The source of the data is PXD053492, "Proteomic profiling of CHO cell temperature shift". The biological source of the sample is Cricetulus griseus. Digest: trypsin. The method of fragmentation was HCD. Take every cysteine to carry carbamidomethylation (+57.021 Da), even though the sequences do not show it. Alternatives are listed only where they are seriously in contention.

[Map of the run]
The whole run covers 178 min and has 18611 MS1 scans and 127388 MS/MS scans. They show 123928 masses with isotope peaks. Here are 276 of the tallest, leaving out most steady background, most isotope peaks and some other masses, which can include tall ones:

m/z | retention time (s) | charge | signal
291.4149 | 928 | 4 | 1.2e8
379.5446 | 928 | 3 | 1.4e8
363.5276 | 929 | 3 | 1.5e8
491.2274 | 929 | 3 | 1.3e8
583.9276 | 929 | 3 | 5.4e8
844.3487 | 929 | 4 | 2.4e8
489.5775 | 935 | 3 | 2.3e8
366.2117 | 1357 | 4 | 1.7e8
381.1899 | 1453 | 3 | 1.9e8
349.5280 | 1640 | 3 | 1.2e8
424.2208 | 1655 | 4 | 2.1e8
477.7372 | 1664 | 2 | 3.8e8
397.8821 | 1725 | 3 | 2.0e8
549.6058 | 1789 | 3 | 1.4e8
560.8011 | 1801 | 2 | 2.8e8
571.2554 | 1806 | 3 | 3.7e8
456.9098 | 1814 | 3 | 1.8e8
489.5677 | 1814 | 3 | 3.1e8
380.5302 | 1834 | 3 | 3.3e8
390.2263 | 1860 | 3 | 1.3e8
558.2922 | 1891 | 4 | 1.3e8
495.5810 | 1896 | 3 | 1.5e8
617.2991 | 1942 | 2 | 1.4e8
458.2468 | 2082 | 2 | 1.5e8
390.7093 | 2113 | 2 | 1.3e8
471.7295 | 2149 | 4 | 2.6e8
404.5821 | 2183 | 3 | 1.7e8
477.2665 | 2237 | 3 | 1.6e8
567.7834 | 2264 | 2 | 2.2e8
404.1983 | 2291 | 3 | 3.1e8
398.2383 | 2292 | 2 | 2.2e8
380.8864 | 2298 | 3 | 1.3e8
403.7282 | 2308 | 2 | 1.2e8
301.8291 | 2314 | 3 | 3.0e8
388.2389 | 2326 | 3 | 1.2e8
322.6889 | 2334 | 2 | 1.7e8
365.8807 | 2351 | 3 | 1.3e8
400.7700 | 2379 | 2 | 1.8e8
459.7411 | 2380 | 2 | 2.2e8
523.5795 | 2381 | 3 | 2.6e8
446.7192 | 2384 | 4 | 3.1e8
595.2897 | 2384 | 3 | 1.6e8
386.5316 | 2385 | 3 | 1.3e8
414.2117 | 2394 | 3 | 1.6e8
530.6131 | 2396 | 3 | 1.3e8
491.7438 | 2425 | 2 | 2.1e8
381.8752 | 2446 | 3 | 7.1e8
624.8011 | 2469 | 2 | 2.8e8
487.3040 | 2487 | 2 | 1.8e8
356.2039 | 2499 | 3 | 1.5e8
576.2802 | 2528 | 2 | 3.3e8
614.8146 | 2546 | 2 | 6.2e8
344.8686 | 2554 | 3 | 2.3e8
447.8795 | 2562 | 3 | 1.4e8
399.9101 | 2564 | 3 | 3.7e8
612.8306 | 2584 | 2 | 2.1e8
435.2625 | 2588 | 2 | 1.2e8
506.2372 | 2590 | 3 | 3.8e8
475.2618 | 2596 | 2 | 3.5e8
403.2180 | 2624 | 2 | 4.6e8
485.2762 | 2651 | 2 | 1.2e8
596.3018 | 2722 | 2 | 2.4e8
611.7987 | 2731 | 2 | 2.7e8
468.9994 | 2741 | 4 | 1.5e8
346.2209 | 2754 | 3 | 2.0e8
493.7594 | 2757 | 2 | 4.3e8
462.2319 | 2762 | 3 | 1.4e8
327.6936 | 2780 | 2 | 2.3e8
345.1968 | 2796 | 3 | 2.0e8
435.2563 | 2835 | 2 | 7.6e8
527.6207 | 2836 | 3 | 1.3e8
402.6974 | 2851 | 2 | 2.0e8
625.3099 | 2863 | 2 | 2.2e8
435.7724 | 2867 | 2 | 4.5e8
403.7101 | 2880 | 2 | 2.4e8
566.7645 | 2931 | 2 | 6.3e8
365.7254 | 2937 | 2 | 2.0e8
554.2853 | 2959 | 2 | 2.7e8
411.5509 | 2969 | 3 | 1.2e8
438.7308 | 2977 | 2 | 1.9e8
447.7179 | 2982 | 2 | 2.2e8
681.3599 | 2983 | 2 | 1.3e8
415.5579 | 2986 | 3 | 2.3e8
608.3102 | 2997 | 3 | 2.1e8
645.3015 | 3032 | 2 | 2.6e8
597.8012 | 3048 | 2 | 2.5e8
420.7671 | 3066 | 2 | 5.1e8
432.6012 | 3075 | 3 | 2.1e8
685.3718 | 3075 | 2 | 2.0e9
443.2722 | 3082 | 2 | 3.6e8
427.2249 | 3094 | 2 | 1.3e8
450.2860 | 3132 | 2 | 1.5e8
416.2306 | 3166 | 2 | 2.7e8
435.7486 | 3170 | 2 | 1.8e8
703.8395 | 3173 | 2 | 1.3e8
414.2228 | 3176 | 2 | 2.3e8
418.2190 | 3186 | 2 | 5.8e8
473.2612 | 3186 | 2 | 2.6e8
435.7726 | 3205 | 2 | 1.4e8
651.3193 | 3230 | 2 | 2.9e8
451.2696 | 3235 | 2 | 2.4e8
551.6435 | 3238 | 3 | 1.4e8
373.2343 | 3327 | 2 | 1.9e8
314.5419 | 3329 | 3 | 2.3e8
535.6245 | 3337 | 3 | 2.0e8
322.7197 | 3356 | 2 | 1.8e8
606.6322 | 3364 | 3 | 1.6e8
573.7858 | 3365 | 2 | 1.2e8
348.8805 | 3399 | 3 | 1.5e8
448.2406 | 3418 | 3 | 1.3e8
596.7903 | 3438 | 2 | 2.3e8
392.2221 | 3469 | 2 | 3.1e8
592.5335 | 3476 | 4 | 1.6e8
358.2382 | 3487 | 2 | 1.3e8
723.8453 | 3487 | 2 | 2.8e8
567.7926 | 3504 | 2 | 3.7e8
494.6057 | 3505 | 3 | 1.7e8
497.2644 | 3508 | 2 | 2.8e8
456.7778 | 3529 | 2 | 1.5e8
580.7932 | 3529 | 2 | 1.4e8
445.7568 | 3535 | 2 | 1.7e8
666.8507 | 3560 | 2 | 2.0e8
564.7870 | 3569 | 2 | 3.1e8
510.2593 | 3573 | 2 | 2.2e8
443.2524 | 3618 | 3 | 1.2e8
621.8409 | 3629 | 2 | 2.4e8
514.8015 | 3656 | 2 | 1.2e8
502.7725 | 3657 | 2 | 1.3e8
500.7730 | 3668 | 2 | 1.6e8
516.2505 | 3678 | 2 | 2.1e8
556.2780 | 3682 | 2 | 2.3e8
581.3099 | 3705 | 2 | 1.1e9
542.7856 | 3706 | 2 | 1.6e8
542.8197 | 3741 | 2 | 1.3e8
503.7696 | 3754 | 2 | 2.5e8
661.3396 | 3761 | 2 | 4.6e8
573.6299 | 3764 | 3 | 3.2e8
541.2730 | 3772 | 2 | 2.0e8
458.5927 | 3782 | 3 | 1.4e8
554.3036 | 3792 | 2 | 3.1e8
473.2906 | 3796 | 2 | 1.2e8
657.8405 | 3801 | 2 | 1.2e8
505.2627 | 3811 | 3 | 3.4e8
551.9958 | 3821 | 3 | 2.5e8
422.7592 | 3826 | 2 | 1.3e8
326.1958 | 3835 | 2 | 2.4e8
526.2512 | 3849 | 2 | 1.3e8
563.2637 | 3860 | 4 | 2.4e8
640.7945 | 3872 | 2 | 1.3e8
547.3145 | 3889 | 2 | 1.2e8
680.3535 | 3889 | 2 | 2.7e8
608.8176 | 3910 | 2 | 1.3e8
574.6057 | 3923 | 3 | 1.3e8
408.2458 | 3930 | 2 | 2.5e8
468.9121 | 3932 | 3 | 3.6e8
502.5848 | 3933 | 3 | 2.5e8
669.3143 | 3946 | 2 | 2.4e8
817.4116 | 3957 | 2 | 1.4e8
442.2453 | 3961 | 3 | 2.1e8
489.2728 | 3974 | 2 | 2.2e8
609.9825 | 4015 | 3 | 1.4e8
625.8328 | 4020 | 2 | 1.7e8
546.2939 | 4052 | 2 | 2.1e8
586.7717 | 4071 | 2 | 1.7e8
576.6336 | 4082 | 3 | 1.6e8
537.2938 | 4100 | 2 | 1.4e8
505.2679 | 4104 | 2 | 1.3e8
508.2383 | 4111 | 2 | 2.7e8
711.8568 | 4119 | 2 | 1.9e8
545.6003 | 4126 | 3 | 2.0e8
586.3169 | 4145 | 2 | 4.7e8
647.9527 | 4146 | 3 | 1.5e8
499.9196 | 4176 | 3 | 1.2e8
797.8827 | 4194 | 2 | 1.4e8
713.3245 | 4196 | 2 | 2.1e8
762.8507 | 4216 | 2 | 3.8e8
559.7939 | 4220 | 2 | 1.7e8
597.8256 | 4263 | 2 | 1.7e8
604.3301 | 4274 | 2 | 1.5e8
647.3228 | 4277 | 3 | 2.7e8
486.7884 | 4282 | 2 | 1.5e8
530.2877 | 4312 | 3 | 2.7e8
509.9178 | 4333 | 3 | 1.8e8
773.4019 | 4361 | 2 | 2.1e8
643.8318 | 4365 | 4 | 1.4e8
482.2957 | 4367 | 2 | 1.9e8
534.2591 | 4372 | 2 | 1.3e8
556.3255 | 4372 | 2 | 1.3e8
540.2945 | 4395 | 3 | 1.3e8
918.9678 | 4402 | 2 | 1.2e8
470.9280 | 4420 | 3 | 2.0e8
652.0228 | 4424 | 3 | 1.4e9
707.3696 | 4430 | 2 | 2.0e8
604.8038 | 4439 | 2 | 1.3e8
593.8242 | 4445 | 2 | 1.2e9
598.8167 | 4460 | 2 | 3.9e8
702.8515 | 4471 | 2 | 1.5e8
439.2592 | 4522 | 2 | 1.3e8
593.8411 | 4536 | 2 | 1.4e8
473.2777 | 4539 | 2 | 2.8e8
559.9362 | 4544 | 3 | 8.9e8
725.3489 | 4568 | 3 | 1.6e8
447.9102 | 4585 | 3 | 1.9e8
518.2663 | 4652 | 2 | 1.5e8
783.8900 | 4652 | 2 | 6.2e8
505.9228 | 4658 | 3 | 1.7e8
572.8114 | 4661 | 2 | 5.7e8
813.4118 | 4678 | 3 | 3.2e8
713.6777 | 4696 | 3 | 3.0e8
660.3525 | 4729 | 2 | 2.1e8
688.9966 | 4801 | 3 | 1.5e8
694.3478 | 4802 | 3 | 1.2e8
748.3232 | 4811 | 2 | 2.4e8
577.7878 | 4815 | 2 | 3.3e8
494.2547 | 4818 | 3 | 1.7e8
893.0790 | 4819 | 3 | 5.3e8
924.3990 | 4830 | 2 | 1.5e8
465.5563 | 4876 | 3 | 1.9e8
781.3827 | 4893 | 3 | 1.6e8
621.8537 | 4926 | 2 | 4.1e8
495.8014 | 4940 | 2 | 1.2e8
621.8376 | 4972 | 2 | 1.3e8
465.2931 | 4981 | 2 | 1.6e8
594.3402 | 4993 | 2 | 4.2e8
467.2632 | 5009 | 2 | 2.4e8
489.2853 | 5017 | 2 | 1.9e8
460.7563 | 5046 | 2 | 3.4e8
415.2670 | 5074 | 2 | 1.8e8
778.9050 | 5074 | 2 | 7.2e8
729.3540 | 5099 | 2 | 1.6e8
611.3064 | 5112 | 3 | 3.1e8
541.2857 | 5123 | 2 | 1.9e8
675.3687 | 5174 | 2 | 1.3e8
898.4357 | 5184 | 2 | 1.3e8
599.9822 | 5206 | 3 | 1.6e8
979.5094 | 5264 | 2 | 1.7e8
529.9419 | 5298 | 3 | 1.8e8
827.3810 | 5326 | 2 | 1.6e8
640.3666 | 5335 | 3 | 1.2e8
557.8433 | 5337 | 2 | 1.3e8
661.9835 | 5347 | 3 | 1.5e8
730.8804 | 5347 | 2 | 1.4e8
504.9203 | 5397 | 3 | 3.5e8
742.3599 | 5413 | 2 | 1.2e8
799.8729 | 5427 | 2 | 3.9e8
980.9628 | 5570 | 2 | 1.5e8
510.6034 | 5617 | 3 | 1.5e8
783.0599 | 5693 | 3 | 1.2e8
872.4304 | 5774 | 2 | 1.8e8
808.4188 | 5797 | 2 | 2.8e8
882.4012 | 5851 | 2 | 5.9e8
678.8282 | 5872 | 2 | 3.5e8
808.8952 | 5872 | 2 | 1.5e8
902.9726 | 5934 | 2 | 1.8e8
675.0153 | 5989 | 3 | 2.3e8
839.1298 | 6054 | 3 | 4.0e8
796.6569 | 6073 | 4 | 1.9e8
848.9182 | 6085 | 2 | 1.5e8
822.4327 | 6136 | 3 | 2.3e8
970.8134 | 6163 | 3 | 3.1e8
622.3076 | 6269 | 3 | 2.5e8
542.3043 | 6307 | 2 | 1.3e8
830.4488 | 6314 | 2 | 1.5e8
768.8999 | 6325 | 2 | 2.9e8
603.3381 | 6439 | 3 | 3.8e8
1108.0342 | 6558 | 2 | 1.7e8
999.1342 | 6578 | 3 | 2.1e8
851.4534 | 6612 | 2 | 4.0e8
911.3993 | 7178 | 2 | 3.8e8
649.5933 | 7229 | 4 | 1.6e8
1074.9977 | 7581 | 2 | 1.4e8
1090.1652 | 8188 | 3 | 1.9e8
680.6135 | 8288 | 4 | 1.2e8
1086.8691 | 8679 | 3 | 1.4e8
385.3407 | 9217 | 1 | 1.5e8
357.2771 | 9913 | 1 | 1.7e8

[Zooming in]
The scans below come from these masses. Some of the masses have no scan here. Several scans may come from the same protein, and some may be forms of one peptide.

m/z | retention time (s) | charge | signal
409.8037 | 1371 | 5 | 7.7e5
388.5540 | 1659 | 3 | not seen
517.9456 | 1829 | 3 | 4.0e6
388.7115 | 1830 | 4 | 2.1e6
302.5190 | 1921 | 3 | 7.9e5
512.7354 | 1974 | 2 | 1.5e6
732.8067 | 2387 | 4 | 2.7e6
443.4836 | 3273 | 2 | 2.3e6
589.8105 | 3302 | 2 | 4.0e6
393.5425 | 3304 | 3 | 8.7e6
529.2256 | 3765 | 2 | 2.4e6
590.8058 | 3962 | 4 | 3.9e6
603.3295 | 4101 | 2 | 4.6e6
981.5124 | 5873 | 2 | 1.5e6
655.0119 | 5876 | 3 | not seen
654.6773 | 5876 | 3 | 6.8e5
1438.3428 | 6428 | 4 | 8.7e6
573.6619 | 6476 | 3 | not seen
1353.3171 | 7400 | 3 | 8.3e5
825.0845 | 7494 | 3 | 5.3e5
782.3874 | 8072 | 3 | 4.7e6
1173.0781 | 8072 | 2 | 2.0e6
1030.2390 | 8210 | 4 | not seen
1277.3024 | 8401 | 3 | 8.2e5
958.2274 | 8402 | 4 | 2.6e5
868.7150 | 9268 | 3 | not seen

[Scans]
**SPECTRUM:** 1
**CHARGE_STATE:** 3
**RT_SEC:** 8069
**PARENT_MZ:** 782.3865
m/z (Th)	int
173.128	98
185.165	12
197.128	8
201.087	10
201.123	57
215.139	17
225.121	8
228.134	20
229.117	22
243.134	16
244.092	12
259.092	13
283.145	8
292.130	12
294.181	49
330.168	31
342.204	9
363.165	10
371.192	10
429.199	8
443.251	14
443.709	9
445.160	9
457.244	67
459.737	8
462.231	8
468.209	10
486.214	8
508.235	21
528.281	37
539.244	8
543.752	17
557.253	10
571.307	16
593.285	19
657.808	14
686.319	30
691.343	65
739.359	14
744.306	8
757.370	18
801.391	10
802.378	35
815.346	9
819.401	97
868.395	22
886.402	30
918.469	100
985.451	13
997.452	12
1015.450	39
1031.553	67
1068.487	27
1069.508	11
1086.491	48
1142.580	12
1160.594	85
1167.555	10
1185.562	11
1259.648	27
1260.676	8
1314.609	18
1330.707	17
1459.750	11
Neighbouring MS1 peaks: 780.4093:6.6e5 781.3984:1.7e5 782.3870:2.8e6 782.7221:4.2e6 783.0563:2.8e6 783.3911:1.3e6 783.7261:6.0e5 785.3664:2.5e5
Annotated peaks: 294.181 -> y2 +FK | 457.244 -> y3 +Y | 528.281 -> y4 +A | 691.343 -> y5 +Y | 819.401 -> y6 +Q | 918.469 -> y7 +V | 459.737 -> y7^2 | 1031.553 -> y8 +L | 1160.594 -> y9 +E | 1330.707 -> y11 +AV | 1459.750 -> y12 +E | 201.123 -> b2 +TV | 330.168 -> b3 +E | 443.251 -> b4 +L | 571.307 -> b5 +Q | 757.370 -> b7 +DA | 886.402 -> b8 +E | 1015.450 -> b9 +E | 1086.491 -> b10 +A | 1185.562 -> b11 +V | 1314.609 -> b12 +E | 802.378 -> y6-NH3 | 1142.580 -> y9-H2O | 739.359 -> b7-H2O | 868.395 -> b8-H2O | 997.452 -> b9-H2O | 1068.487 -> b10-H2O | 1167.555 -> b11-H2O | 173.128 -> a2 | 201.087 -> int AE | 215.139 -> int EL-CO | 225.121 -> int EL-H2O | 228.134 -> int VQ | 229.117 -> int VE | 243.134 -> int EL | 244.092 -> int QD | 259.092 -> int EE | 292.130 -> int QY | 342.204 -> int VEL | 363.165 -> int QYA | 371.192 -> int ELQ | 429.199 -> int EEAV | 462.231 -> int VQYA | 486.214 -> int ELQD
Candidate: TVELQDAEEAVELVQYAYFK
Estimated confidence: 0.99
Competing matches: n/a

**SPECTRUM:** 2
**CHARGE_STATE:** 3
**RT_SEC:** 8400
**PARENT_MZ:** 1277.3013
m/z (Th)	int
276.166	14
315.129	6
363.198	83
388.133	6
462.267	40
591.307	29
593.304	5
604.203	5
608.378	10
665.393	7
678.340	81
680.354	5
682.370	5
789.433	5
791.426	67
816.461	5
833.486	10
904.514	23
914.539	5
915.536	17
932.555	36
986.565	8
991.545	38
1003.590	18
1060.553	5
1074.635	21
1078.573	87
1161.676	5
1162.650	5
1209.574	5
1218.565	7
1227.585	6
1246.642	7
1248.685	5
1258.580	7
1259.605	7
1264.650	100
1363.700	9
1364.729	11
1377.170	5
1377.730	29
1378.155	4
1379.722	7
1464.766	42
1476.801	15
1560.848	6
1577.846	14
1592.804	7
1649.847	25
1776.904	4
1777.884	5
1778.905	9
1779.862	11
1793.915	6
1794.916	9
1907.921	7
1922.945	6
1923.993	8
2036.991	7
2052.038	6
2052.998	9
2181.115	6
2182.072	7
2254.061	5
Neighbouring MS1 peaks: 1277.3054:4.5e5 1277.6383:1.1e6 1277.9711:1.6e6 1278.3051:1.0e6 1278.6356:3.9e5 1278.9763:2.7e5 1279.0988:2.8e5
Annotated peaks: 276.166 -> y2 +TR | 363.198 -> y3 +S | 462.267 -> y4 +V | 591.307 -> y5 +E | 678.340 -> y6 +S | 791.426 -> y7 +L | 904.514 -> y8 +I | 991.545 -> y9 +S | 1078.573 -> y10 +S | 1264.650 -> y11 +W | 1377.730 -> y12 +L | 1464.766 -> y13 +S | 1592.804 -> y14 +Q | 1649.847 -> y15 +G | 1778.905 -> y16 +E | 1907.921 -> y17 +E | 2036.991 -> y18 +E | 608.378 -> b6 | 665.393 -> b7 +G | 833.486 -> b9 +PA | 932.555 -> b10 +V | 1003.590 -> b11 +A | 1074.635 -> b12 +A | 1161.676 -> b13 +S | 1248.685 -> b14 +S | 1363.700 -> b15 +D | 1476.801 -> b16 +L | 1577.846 -> b17 +T | 1793.915 -> b19 +SE | 1922.945 -> b20 +E | 2052.038 -> b21 +E | 1060.553 -> y10-H2O | 1246.642 -> y11-H2O | 680.354 -> y12-H2O^2 | 816.461 -> b9-NH3 | 914.539 -> b10-H2O | 915.536 -> b10-NH3 | 986.565 -> b11-NH3 | 1560.848 -> b17-NH3 | 1776.904 -> b19-NH3 | 315.129 -> int EGQ | 388.133 -> int EEE | 1794.916 -> b19+i
Candidate: LLLGPNGPAVAASSDLTSEEEEGQSLWSSILSEVSTR
Estimated confidence: 0.99
Competing matches: n/a

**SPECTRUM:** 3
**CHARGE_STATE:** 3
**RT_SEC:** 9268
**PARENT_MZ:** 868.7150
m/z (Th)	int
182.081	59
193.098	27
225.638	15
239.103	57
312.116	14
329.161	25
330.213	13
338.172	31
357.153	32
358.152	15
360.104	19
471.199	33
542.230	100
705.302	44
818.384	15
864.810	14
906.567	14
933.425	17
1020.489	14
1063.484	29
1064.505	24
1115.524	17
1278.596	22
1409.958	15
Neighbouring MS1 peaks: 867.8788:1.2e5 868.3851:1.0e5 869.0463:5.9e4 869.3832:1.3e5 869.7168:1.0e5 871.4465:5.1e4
Annotated peaks: none made
Candidate: no reliable match

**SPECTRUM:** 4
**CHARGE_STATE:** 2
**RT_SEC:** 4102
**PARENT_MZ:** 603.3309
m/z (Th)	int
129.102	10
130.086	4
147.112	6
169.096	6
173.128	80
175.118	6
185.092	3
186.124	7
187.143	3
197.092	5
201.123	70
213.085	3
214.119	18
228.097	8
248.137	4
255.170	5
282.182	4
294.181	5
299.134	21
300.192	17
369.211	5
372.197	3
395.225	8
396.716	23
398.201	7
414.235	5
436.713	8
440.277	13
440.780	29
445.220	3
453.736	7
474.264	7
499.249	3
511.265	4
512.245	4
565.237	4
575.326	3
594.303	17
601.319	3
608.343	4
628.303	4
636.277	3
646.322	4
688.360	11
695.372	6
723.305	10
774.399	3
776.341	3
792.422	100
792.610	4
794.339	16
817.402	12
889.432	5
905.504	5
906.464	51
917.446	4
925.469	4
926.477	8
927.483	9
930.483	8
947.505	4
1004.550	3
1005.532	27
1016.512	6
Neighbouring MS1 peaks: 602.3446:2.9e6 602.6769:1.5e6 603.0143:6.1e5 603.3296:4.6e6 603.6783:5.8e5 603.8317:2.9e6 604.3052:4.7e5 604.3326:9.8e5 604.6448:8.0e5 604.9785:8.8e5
Annotated peaks: 147.112 -> y1 +K | 294.181 -> y2 +F | 395.225 -> y3 +T | 608.343 -> y5 +NV | 695.372 -> y6 +S | 792.422 -> y7 +P | 396.716 -> y7^2 | 906.464 -> y8 +N | 453.736 -> y8^2 | 1005.532 -> y9 +V | 201.123 -> b2 +SL | 300.192 -> b3 +V | 414.235 -> b4 +N | 129.102 -> y1-H2O | 130.086 -> y1-NH3 | 889.432 -> y8-NH3 | 445.220 -> y8-NH3^2 | 282.182 -> b3-H2O | 173.128 -> a2 | 185.092 -> int PS | 186.124 -> int VN-CO | 214.119 -> int VN | 299.134 -> int NPS | 398.201 -> int VNPS | 499.249 -> int PSNVT | 646.322 -> int PSNVTF
Candidate: SLVNPSNVTFK
Estimated confidence: 0.99
Competing matches: n/a

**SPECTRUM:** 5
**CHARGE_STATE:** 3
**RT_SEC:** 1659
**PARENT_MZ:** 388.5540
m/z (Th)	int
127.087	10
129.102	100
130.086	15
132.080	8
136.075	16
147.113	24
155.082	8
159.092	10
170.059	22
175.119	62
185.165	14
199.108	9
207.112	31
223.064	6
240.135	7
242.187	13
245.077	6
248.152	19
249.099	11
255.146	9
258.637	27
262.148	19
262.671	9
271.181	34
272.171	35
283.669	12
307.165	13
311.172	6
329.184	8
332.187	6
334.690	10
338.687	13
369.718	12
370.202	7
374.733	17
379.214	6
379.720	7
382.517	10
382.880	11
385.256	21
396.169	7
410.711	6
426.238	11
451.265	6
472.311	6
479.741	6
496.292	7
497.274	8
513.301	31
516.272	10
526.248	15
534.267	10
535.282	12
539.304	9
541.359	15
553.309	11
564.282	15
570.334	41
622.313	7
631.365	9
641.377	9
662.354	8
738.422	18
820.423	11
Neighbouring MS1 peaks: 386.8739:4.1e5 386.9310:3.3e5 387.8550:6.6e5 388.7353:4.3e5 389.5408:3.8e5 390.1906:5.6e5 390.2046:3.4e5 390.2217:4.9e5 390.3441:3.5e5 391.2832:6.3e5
Annotated peaks: 175.119 -> y1 +R | 272.171 -> y2 +P | 385.256 -> y3 +L | 570.334 -> y5 +GQ | 641.377 -> y6 +A | 738.422 -> y7 +P | 369.718 -> y7^2 | 426.238 -> b4 | 262.148 -> b5^2 +P | 255.146 -> y2-NH3 | 496.292 -> y4-NH3 | 553.309 -> y5-NH3 | 199.108 -> a2 | 382.880 -> p-NH3^3 | 240.135 -> int APA | 311.172 -> int EKA-H2O | 329.184 -> int EKA
Candidate: PEKAPAGQLPR
Estimated confidence: 0.99
Competing matches: n/a

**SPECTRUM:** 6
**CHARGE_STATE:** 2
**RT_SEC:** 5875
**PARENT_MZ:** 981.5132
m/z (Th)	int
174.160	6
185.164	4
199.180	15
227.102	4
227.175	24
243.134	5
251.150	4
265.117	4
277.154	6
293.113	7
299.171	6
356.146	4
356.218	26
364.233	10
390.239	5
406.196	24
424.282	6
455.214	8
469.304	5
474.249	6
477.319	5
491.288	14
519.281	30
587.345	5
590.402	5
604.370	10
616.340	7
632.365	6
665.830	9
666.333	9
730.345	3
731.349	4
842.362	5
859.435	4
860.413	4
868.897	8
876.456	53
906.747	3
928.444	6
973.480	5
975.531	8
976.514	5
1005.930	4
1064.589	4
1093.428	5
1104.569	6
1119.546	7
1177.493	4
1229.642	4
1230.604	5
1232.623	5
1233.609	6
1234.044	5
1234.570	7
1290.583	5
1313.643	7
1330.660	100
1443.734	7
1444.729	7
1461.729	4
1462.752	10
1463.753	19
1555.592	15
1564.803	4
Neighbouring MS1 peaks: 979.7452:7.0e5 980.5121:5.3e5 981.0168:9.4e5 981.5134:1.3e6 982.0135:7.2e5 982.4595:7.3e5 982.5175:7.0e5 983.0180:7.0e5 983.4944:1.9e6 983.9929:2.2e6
Annotated peaks: 616.340 -> y5 | 876.456 -> y7 +PY | 975.531 -> y8 +V | 1104.569 -> y9 +E | 1233.609 -> y10 +E | 1330.660 -> y11 +P | 665.830 -> y11^2 | 1443.734 -> y12 +L | 227.175 -> b2 +LL | 356.218 -> b3 +E | 519.281 -> b4 +Y | 632.365 -> b5 +L | 859.435 -> y7-NH3 | 1313.643 -> y11-NH3 | 199.180 -> a2 | 491.288 -> a4 | 604.370 -> a5 | 227.102 -> int PE | 243.134 -> int LE | 265.117 -> int EY-CO | 277.154 -> int YL | 293.113 -> int EY | 356.146 -> int PEE | 406.196 -> int LEY | 455.214 -> int PEEV | 666.333 -> y11^2+i | 1444.729 -> y12+i
Candidate: LLEYLPEEVPYNVQQK
Estimated confidence: 0.99
Competing matches: n/a

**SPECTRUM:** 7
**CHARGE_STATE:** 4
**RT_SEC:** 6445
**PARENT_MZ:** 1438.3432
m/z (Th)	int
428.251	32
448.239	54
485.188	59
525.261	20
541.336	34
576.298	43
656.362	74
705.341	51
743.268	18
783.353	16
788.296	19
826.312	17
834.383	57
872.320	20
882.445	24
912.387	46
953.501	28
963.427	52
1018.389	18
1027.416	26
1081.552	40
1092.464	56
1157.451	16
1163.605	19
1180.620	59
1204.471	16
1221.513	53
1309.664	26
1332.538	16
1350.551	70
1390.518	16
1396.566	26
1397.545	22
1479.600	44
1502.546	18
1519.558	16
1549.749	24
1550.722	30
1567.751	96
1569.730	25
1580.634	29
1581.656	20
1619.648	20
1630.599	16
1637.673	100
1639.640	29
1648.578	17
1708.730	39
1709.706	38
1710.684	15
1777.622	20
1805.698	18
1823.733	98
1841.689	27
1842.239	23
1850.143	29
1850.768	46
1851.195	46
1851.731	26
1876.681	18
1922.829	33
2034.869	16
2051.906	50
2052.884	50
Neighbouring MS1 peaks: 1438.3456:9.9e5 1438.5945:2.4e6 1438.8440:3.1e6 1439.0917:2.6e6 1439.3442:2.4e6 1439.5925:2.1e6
Annotated peaks: none made
Candidate: no peptide assigned

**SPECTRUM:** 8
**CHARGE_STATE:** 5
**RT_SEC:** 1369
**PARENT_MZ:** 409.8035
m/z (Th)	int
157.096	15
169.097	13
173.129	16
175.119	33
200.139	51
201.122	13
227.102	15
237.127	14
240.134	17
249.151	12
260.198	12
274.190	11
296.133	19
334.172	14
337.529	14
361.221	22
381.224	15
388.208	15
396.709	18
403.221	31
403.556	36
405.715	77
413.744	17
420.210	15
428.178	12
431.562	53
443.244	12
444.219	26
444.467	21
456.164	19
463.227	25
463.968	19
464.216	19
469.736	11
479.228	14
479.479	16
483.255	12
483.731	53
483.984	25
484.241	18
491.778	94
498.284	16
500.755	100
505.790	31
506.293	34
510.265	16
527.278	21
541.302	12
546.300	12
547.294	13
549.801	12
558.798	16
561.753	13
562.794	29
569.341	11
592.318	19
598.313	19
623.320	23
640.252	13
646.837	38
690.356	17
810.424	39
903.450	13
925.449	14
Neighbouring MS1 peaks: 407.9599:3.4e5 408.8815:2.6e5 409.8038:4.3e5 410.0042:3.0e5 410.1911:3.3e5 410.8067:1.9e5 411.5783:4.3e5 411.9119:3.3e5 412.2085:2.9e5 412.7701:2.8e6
Annotated peaks: 175.119 -> y1 +R | 274.190 -> y2 +V | 361.221 -> y3 +S | 498.284 -> y4 +H | 810.424 -> y7 +PNT | 405.715 -> y7^2 | 925.449 -> y8 +D | 463.227 -> y8^2 | 527.278 -> y9^2 +K | 562.794 -> y10^2 +A | 598.313 -> y11^2 +A | 646.837 -> y12^2 +P | 431.562 -> y12^3 | 690.356 -> y13^2 +S | 396.709 -> y7-H2O^2 | 240.134 -> int PAA | 296.133 -> int GTH | 428.178 -> int DPNT | 456.164 -> int GTHC | 483.255 -> int PAAKD
Candidate: LGTHCPSPAAKDPNTHSVR
Estimated confidence: 0.99
Competing matches: n/a

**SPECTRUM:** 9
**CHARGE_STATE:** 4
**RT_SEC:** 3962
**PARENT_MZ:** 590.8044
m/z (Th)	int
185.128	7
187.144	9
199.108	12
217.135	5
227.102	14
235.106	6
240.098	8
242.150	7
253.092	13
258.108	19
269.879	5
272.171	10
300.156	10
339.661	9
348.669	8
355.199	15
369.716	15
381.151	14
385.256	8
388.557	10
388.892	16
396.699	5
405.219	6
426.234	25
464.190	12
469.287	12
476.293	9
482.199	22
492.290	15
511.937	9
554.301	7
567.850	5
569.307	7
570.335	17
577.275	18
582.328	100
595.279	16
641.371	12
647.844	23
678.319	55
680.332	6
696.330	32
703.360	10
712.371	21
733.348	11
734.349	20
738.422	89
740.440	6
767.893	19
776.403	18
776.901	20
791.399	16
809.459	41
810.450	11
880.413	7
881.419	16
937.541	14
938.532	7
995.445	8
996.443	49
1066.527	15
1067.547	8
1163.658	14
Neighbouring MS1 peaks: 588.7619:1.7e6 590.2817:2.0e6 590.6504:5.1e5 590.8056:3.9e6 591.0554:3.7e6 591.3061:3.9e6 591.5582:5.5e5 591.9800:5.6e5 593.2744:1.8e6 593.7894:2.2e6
Compared with scan 5, this peptide measures about 1196.55 Da heavier. Recurring here: that scan's y2, y3, y5, y6, y7 and y7^2.
Annotated peaks: 272.171 -> y2 +PR | 385.256 -> y3 +L | 570.335 -> y5 +GQ | 641.371 -> y6 +A | 738.422 -> y7 +P | 369.716 -> y7^2 | 809.459 -> y8 +A | 469.287 -> y9^2 +K | 1163.658 -> y11 +PE | 582.328 -> y11^2 | 388.557 -> y11^3 | 647.844 -> y12^2 +M | 712.371 -> y13^2 +E | 776.403 -> y14^2 +Q | 253.092 -> b2 +DH | 381.151 -> b3 +Q | 482.199 -> b4 +T | 595.279 -> b5 +I | 696.330 -> b6 +T | 348.669 -> b6^2 | 1066.527 -> b9 +IQE | 703.360 -> y13-H2O^2 | 767.893 -> y14-NH3^2 | 464.190 -> b4-H2O | 577.275 -> b5-H2O | 678.319 -> b6-H2O | 339.661 -> b6-H2O^2 | 791.399 -> b7-H2O | 396.699 -> b7-NH3^2 | 199.108 -> int PE-CO | 227.102 -> int PE | 240.098 -> int QE-H2O | 242.150 -> int IQ | 258.108 -> int QE | 355.199 -> int PEK | 426.234 -> int PEKA | 776.901 -> y14^2+i
Candidate: DHQTITIQEMPEKAPAGQLPR
Estimated confidence: 0.99
Competing matches: n/a

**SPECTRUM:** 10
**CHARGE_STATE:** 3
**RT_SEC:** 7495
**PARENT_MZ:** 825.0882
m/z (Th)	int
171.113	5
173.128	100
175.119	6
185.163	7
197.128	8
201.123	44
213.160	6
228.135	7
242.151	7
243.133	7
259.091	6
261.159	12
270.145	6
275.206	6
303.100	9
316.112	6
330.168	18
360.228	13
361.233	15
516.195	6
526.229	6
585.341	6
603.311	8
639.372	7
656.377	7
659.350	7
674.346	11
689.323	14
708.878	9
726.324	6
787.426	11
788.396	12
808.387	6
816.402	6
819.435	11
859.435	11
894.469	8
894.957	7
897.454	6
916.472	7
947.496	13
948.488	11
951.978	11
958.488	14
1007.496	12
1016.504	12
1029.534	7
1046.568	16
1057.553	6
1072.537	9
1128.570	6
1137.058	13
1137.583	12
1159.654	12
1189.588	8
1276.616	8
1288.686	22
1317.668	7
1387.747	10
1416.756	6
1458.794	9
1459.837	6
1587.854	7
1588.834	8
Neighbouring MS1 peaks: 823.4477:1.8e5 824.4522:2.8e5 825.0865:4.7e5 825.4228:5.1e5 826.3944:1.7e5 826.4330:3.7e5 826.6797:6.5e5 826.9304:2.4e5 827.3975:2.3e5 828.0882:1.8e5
Compared with scan 1, this peptide measures about 128.11 Da heavier. Shared peaks include scan 1's b2 and b3. Moved by the same mass: that scan's y3 to 585.341 (y4 here), y4 to 656.377 (y5 here), y5 to 819.435 (y6 here), y6 to 947.496 (y7 here), y7 to 1046.568 (y8 here).
Annotated peaks: 275.206 -> y2 +KK | 585.341 -> y4 +YF | 656.377 -> y5 +A | 819.435 -> y6 +Y | 947.496 -> y7 +Q | 1046.568 -> y8 +V | 1159.654 -> y9 +L | 1288.686 -> y10 +E | 1387.747 -> y11 +V | 1458.794 -> y12 +A | 1587.854 -> y13 +E | 894.469 -> y15^2 +AE | 951.978 -> y16^2 +D | 1072.537 -> y18^2 +LQ | 1137.058 -> y19^2 +E | 201.123 -> b2 +TV | 330.168 -> b3 +E | 1029.534 -> y8-NH3 | 1007.496 -> y17-NH3^2 | 1128.570 -> y19-NH3^2 | 173.128 -> a2 | 171.113 -> int AV | 185.163 -> int LV-CO | 213.160 -> int LV | 228.135 -> int VQ | 242.151 -> int LQ | 243.133 -> int EL | 259.091 -> int EE | 316.112 -> int DAE | 526.229 -> int QYAY
Candidate: TVELQDAEEAVELVQYAYFKK
Estimated confidence: 0.99
Competing matches: n/a

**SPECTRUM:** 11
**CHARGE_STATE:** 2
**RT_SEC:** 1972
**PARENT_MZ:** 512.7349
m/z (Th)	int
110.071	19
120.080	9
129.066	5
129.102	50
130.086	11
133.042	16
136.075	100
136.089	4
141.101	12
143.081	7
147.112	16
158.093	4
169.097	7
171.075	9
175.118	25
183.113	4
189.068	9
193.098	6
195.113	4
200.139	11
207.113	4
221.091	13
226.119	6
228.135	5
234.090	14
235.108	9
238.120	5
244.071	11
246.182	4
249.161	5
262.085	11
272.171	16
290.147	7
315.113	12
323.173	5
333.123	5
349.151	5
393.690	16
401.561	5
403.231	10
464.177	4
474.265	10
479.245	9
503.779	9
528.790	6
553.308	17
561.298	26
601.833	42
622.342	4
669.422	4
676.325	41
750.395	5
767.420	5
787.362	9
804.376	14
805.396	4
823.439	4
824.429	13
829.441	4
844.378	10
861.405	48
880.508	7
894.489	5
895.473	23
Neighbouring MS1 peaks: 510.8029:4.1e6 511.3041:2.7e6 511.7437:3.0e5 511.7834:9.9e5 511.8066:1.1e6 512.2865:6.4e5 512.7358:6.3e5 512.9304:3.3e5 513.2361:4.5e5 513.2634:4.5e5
Annotated peaks: 175.118 -> y1 +R | 290.147 -> y2 +D | 403.231 -> y3 +L | 474.265 -> y4 +A | 561.298 -> y5 +S | 676.325 -> y6 +D | 804.376 -> y7 +Q | 861.405 -> y8 +G | 221.091 -> b2 +YG | 349.151 -> b3 +Q | 464.177 -> b4 +D | 158.093 -> y1-NH3 | 787.362 -> y7-NH3 | 393.690 -> y7-H2O^2 | 844.378 -> y8-NH3 | 193.098 -> a2 | 136.075 -> imm. Y
Candidate: YGQDSALDR
Estimated confidence: 0.99
Competing matches: n/a

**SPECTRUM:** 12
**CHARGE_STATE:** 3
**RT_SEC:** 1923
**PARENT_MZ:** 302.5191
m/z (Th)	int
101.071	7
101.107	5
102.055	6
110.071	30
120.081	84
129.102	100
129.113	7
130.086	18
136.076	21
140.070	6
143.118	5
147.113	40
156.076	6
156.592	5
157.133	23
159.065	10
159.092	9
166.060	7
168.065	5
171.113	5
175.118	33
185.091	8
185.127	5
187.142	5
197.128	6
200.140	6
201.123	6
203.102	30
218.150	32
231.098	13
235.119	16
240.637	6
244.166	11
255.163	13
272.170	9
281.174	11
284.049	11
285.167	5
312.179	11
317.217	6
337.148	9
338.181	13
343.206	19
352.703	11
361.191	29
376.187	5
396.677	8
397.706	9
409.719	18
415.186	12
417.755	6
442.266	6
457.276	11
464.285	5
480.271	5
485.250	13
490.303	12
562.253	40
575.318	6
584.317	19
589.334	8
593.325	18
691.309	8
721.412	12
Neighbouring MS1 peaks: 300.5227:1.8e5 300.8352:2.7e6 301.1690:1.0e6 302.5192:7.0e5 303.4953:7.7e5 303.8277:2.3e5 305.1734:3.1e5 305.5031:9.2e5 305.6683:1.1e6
Annotated peaks: 147.113 -> y1 +K | 218.150 -> y2 +A | 317.217 -> y3 +V | 464.285 -> y4 +F | 593.325 -> y5 +E | 417.755 -> y7^2 +LK | 185.127 -> b2 +AL | 442.266 -> b4 +KE | 589.334 -> b5 +F | 129.102 -> y1-H2O | 130.086 -> y1-NH3 | 200.140 -> y2-H2O | 201.123 -> y2-NH3 | 575.318 -> y5-H2O | 352.703 -> y6-NH3^2 | 157.133 -> a2 | 376.187 -> int EFV | 101.107 -> imm. K | 102.055 -> imm. E | 120.081 -> imm. F
Candidate: ALKEFVAK
Estimated confidence: 0.99
Competing matches: n/a

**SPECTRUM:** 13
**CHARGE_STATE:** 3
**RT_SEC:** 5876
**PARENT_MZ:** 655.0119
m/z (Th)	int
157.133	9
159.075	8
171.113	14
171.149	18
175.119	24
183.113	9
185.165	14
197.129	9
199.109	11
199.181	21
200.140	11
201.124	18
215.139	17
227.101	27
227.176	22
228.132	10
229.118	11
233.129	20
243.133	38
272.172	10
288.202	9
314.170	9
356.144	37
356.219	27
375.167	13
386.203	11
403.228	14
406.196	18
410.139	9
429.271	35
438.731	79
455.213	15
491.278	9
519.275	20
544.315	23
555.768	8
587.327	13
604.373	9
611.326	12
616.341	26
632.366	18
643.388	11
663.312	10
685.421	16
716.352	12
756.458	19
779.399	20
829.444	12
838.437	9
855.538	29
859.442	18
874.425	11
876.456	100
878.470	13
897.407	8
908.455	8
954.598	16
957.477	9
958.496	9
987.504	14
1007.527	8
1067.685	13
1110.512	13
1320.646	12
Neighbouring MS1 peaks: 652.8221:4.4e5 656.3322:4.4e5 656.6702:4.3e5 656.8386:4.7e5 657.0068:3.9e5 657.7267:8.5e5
Annotated peaks: 403.228 -> y3 +QQK | 616.341 -> y5 +NV | 779.399 -> y6 +Y | 876.456 -> y7 +P | 438.731 -> y7^2 | 227.176 -> b2 +LL | 356.219 -> b3 +E | 519.275 -> b4 +Y | 632.366 -> b5 +L | 987.504 -> b8 +PEE | 386.203 -> y3-NH3 | 859.442 -> y7-NH3 | 958.496 -> y8-NH3 | 199.181 -> a2 | 604.373 -> a5 | 356.144 -> int PEE | 375.167 -> int PYN | 406.196 -> int LEY | 455.213 -> int PEEV
Candidate: LLEYLPEEVPYNVQQK selected as M+1
Estimated confidence: 0.99
Competing matches: n/a

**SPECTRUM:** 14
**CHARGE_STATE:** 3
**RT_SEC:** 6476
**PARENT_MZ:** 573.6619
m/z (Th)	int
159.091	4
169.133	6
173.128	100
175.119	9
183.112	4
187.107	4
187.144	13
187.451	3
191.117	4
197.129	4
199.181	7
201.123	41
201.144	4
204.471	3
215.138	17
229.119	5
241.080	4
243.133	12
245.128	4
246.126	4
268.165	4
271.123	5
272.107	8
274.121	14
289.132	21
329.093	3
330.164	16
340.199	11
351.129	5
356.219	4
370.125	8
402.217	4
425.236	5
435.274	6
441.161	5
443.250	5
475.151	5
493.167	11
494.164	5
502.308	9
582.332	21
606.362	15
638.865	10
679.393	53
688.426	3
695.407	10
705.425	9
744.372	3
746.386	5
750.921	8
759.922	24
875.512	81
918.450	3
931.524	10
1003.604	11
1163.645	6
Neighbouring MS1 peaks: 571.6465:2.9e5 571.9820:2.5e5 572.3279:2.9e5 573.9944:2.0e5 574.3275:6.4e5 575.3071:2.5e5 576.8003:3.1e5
Annotated peaks: 175.119 -> y1 +R | 435.274 -> y3 +FL | 582.332 -> y4 +F | 679.393 -> y5 +P | 340.199 -> y5^2 | 875.512 -> y7 +PV | 1003.604 -> y8 +K | 502.308 -> y8^2 | 1163.645 -> y9 +C | 638.865 -> y10^2 +L | 695.407 -> y11^2 +I | 759.922 -> y12^2 +E | 201.123 -> b2 +SL | 330.164 -> b3 +E | 443.250 -> b4 +I | 750.921 -> y12-H2O^2 | 183.112 -> b2-H2O | 425.236 -> b4-H2O | 173.128 -> a2 | 169.133 -> int PV-CO | 197.129 -> int PV | 215.138 -> int LE-CO | 243.133 -> int LE | 245.128 -> int PF | 246.126 -> int LC-CO | 274.121 -> int LC | 289.132 -> int CK | 356.219 -> int LEI | 402.217 -> int LCK
Candidate: SLEILCKPVPFFLR
Estimated confidence: 0.90
Competing matches: n/a

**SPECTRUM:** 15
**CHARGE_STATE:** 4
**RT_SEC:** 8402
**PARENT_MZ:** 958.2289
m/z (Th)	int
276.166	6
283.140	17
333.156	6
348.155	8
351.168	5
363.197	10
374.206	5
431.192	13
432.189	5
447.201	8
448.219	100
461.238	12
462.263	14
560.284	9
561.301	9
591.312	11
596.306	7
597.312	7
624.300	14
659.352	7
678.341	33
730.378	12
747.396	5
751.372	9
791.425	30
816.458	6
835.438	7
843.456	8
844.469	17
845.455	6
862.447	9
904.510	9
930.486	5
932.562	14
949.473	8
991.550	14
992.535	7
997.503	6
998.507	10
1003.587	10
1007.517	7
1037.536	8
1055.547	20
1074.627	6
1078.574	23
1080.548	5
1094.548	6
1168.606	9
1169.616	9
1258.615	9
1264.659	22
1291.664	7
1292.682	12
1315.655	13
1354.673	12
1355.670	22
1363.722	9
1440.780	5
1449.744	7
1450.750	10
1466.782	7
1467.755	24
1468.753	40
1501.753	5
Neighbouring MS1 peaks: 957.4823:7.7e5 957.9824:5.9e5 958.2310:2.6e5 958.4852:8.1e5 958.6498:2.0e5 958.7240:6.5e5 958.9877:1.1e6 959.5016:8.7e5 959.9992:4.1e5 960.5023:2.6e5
Same neutral mass as scan 2, at another charge and at about the same time. The peaks in common include that scan's y4, y5, y6, y7, y8, y9, y10 and y11.
Annotated peaks: 276.166 -> y2 +TR | 363.197 -> y3 +S | 462.263 -> y4 +V | 591.312 -> y5 +E | 678.341 -> y6 +S | 791.425 -> y7 +L | 904.510 -> y8 +I | 991.550 -> y9 +S | 1078.574 -> y10 +S | 1264.659 -> y11 +W | 932.562 -> b10 | 1003.587 -> b11 +A | 1074.627 -> b12 +A | 1363.722 -> b15 +SSD | 816.458 -> b9-NH3
Candidate: LLLGPNGPAVAASSDLTSEEEEGQSLWSSILSEVSTR
Estimated confidence: 0.90
Competing matches: n/a

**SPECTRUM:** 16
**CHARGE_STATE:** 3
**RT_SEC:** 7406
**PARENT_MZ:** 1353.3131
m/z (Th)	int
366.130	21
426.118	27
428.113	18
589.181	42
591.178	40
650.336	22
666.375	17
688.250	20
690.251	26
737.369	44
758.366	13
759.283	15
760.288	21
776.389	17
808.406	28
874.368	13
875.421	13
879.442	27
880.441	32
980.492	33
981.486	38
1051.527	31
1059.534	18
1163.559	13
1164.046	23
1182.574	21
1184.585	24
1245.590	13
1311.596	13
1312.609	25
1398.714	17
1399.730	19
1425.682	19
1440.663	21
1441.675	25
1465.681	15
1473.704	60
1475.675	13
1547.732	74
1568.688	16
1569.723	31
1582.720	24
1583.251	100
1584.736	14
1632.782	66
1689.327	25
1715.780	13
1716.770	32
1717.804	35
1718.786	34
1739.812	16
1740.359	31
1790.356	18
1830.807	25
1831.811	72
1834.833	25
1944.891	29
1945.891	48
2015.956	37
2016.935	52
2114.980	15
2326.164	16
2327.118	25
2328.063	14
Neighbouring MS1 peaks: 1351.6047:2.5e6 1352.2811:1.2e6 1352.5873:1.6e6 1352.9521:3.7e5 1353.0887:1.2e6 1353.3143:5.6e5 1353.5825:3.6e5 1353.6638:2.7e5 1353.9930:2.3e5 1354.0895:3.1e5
Annotated peaks: 666.375 -> y6 | 1059.534 -> y9 +TEY | 1398.714 -> y12 +PLE | 2327.118 -> y20 | 1164.046 -> y20^2 | 1245.590 -> y21^2 +Y | 1425.682 -> y25^2 | 1547.732 -> y27^2 +FP | 1583.251 -> y28^2 +A | 1632.782 -> y29^2 +V | 1689.327 -> y30^2 +L | 1739.812 -> y31^2 +T | 1790.356 -> y32^2 +T | 366.130 -> b3 +YSD | 1465.681 -> y26-NH3^2 | 776.389 -> b7-H2O | 1716.770 -> b31-NH3^2
Candidate: YSDLTTLVAFPSSSVYPTKDEEN(+0.98)NPLETEYGLSVYK
Estimated confidence: 0.45
Competing matches: YSDLTTLVAFPSSSVYPTKDEENN(+0.98)PLETEYGLSVYK (0.35); other (0.20)

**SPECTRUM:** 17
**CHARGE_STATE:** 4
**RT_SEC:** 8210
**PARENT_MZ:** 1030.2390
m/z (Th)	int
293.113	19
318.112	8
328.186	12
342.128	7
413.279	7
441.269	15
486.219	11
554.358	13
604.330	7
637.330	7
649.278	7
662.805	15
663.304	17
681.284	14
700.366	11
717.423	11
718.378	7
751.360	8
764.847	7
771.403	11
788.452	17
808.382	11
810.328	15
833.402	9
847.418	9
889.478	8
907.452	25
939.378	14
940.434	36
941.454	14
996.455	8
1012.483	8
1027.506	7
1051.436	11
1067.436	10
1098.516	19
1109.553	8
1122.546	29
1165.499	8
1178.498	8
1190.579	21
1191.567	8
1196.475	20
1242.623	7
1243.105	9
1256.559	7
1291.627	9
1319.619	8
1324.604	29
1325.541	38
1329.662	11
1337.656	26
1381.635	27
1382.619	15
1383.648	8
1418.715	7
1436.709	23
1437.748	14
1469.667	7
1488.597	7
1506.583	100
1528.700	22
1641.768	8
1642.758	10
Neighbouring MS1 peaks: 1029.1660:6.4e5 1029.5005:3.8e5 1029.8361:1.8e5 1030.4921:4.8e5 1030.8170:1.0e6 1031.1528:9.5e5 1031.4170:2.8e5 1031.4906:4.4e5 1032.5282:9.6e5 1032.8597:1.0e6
Annotated peaks: 940.434 -> y8 | 1098.516 -> y10 +GT | 1324.604 -> y12 +PE | 662.805 -> y12^2 | 1381.635 -> y13 +G | 1528.700 -> y14 +F | 764.847 -> y14^2 | 1641.768 -> y15 +I | 486.219 -> b4 | 751.360 -> b7 +PPA | 808.382 -> b8 +G | 907.452 -> b9 +V | 1122.546 -> b12 +SGA | 663.304 -> b6-NH3 | 342.128 -> int EDP | 1642.758 -> y15+i
Candidate: LQEDPPAGVSGAPSENNIMVWNAVIFGPEGTPFEDGTFK
Estimated confidence: 0.90
Competing matches: n/a

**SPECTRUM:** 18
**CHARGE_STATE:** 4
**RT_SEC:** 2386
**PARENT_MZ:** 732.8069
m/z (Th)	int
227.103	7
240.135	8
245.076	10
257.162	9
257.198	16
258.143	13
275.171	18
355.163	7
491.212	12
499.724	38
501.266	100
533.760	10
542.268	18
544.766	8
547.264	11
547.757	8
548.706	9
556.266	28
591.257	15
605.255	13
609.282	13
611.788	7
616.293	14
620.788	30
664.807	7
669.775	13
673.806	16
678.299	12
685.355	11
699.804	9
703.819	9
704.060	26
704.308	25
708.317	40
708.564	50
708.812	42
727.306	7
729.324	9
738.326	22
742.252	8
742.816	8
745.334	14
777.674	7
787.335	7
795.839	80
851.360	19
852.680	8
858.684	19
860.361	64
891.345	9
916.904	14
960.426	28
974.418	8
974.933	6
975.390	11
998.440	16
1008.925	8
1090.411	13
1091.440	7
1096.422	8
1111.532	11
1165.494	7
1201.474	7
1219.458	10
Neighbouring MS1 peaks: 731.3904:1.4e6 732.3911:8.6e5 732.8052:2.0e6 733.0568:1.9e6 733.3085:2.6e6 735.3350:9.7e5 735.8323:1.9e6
Annotated peaks: 275.171 -> y2 +QK | 501.266 -> y4 +PE | 616.293 -> y5 +D | 745.334 -> y6 +E | 960.426 -> y8 +SQ | 544.766 -> y9^2 +K | 609.282 -> y10^2 +E | 673.806 -> y11^2 +E | 738.326 -> y12^2 +E | 795.839 -> y13^2 +D | 860.361 -> y14^2 +E | 916.904 -> y15^2 +L | 974.418 -> y16^2 +D | 891.345 -> y22^3 | 257.198 -> b2 +KK | 685.355 -> b6 | 1096.422 -> b9 +ES(+79.97)D | 605.255 -> b10^2 +L | 669.775 -> b11^2 +E | 257.162 -> y2-H2O | 258.143 -> y2-NH3 | 664.807 -> y11-H2O^2 | 729.324 -> y12-H2O^2 | 787.335 -> y13-NH3^2 | 851.360 -> y14-H2O^2 | 1008.925 -> y17-H3PO4^2 | 998.440 -> b9-H3PO4 | 499.724 -> b9-H3PO4^2 | 1111.532 -> b10-H3PO4 | 556.266 -> b10-H3PO4^2 | 620.788 -> b11-H3PO4^2 | 678.299 -> b12-H3PO4^2 | 742.816 -> b13-H3PO4^2 | 1165.494 -> b20-H3PO4^2 | 708.317 -> p-H3PO4^4 | 227.103 -> int PE | 245.076 -> int ED | 355.163 -> int PEQ | 708.564 -> p-H3PO4^4+i | 708.812 -> p-H3PO4^4+2i
Candidate: KKPSEDES(+79.97)DLEDEEEKSQEDPEQK
Estimated confidence: 0.75
Competing matches: KKPS(+79.97)EDESDLEDEEEKSQEDPEQK (0.20)

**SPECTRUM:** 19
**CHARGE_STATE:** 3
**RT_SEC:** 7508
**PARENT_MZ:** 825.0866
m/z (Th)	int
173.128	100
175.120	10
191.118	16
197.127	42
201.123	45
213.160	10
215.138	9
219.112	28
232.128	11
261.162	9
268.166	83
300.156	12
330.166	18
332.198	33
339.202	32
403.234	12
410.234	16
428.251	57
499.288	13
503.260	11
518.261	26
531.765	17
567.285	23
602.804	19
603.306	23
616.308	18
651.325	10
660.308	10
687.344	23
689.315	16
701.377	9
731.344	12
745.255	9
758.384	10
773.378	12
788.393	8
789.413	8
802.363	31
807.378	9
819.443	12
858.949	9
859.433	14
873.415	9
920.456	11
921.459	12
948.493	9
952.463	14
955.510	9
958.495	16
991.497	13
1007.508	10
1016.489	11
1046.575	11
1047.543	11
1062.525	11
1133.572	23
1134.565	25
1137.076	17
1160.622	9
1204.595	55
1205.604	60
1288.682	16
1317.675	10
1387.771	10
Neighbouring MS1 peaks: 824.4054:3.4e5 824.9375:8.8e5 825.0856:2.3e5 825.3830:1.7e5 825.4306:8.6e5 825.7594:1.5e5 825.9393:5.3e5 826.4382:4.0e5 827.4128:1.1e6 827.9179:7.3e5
The same precursor as scan 10 and at about the same time. Recurring here: scan 10's b2, b3, y6, y8, y10, y11 and y19^2.
Annotated peaks: 819.443 -> y6 | 1046.575 -> y8 +VQ | 1288.682 -> y10 +EL | 1387.771 -> y11 +V | 858.949 -> y14^2 +EEA | 1137.076 -> y19^2 | 758.384 -> y19^3 | 201.123 -> b2 +TV | 330.166 -> b3 +E | 1007.508 -> y17-NH3^2 | 173.128 -> a2
Candidate: TVELQDAEEAVELVQYAYFKK
Estimated confidence: 0.90
Competing matches: n/a

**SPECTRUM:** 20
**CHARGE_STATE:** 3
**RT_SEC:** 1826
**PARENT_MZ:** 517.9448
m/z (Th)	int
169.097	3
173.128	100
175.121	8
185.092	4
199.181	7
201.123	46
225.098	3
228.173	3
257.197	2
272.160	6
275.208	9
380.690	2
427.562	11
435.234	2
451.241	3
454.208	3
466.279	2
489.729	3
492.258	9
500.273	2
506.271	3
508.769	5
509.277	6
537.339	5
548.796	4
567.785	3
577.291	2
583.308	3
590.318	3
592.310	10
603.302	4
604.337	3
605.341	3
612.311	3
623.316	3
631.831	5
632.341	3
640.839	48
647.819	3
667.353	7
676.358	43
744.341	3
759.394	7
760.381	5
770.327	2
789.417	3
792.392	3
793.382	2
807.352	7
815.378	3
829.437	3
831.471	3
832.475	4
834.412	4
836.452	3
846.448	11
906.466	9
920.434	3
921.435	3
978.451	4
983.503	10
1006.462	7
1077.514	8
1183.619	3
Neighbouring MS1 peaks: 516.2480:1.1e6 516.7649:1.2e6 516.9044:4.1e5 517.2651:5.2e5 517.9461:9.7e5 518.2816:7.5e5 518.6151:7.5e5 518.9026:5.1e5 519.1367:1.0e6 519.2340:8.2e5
Annotated peaks: 275.208 -> y2 +KK | 537.339 -> y4 +YV | 789.417 -> y6 +HD | 846.448 -> y7 +G | 983.503 -> y8 +H | 492.258 -> y8^2 | 548.796 -> y9^2 +I | 1183.619 -> y10 +S | 592.310 -> y10^2 | 640.839 -> y11^2 +P | 427.562 -> y11^3 | 676.358 -> y12^2 +A | 451.241 -> y12^3 | 201.123 -> b2 +SL | 272.160 -> b3 +A | 257.197 -> y2-H2O | 583.308 -> y10-H2O^2 | 631.831 -> y11-H2O^2 | 667.353 -> y12-H2O^2 | 173.128 -> a2 | 169.097 -> int AP | 185.092 -> int PS | 435.234 -> int PSIH
Candidate: SLAPSIHGHDYVKK
Estimated confidence: 0.99
Competing matches: n/a

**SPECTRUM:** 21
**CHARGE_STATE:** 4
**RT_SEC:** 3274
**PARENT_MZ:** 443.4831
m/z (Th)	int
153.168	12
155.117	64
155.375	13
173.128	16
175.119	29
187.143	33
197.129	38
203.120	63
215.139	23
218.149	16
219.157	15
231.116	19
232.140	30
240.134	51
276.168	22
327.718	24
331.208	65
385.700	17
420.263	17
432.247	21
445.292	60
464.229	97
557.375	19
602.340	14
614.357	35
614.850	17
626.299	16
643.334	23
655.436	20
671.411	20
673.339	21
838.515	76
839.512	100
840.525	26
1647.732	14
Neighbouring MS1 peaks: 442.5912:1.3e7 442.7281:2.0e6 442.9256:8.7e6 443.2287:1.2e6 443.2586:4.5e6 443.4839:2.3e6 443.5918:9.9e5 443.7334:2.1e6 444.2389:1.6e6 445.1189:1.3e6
Annotated peaks: none made
Candidate: unassigned

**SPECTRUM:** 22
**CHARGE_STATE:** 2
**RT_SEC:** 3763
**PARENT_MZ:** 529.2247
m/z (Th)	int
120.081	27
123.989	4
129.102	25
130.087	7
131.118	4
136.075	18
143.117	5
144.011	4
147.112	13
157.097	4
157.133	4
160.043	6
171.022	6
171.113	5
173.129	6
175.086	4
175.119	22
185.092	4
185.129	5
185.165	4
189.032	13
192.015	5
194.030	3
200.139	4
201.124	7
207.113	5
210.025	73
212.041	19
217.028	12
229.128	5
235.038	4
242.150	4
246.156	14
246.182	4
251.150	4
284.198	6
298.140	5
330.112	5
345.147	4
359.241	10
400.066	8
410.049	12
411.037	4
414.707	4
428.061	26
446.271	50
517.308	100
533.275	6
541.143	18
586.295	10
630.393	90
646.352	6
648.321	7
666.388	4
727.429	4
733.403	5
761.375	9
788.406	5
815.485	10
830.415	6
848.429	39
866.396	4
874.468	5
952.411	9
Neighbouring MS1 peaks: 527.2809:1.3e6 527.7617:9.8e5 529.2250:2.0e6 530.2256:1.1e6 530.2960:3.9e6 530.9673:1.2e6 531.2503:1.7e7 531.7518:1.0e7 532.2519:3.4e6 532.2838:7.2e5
Annotated peaks: none made
Candidate: none found

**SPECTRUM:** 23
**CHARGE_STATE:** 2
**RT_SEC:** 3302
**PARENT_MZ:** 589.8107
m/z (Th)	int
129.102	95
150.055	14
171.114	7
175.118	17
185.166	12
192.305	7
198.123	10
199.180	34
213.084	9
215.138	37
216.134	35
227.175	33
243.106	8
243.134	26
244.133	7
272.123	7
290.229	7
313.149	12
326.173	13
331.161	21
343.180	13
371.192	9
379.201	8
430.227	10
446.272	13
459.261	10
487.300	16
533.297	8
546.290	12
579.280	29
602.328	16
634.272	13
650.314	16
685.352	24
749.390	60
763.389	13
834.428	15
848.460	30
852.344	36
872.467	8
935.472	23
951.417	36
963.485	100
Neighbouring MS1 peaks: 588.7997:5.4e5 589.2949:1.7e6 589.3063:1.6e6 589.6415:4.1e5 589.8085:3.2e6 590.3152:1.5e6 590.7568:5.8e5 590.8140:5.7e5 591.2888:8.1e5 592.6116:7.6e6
Annotated peaks: 175.118 -> y1 +R | 487.300 -> y4 +QLA | 602.328 -> y5 +D | 749.390 -> y6 +F | 848.460 -> y7 +V | 963.485 -> y8 +D | 546.290 -> y9^2 +K | 216.134 -> b2 +SK | 331.161 -> b3 +D | 430.227 -> b4 +V | 198.123 -> b2-H2O | 313.149 -> b3-H2O
Candidate: SKDVFDQLAR
Estimated confidence: 0.99
Competing matches: n/a

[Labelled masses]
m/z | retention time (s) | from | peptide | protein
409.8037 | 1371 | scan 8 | LGTHCPSPAAKDPNTHSVR | Eral1
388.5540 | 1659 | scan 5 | PEKAPAGQLPR | Mcm3
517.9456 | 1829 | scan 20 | SLAPSIHGHDYVKK | Mcm3
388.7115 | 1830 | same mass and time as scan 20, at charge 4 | SLAPSIHGHDYVKK | Mcm3
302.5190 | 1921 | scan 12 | ALKEFVAK | Dynein light intermediate chain (G3H656)
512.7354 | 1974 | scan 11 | YGQDSALDR | Eral1
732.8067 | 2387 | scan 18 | KKPSEDES(+79.97)DLEDEEEKSQEDPEQK (site uncertain) | Mcm3
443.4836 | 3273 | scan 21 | not assigned | -
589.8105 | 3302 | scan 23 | SKDVFDQLAR | Mcm3
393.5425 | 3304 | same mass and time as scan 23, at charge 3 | SKDVFDQLAR | Mcm3
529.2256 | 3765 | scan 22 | not assigned | -
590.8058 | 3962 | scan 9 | DHQTITIQEMPEKAPAGQLPR | Mcm3
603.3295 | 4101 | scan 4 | SLVNPSNVTFK | Lypla1
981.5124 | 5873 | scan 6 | LLEYLPEEVPYNVQQK | Eral1
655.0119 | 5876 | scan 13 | LLEYLPEEVPYNVQQK selected as M+1 | Eral1
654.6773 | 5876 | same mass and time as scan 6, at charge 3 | LLEYLPEEVPYNVQQK | Eral1
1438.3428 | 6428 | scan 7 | not assigned | -
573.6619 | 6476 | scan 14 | SLEILCKPVPFFLR | Mrpl15
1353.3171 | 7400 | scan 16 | YSDLTTLVAFPSSSVYPTKDEEN(+0.98)NPLETEYGLSVYK (site uncertain) | Mcm3
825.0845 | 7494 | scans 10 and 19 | TVELQDAEEAVELVQYAYFKK | Mcm3
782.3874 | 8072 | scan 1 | TVELQDAEEAVELVQYAYFK | Mcm3
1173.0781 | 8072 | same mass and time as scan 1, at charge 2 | TVELQDAEEAVELVQYAYFK | Mcm3
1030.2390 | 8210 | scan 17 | LQEDPPAGVSGAPSENNIMVWNAVIFGPEGTPFEDGTFK | Ube2a
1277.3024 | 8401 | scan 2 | LLLGPNGPAVAASSDLTSEEEEGQSLWSSILSEVSTR | Dynein light intermediate chain (G3H656)
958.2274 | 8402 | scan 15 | LLLGPNGPAVAASSDLTSEEEEGQSLWSSILSEVSTR | Dynein light intermediate chain (G3H656)
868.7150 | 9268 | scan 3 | not assigned | -

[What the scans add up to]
- Scans 1, 5, 9, 10, 16, 18, 19, 20 and 23: 8 peptides of DNA replication licensing factor MCM3 (Mcm3, A0A8C2LRD7). These scans cover residues 159-215, 292-315, 636-656 and 665-688 of its 807 residues.
- Scans 2, 12 and 15: 2 peptides of Dynein light intermediate chain (I79_005807, G3H656). These scans cover residues 100-107 and 164-200 of its 619 residues.
- Scans 6, 8, 11 and 13: 3 peptides of GTPase Era, mitochondrial (Eral1, A0A8C2MAT4). These scans cover residues 65-73, 275-293 and 357-372 of its 438 residues.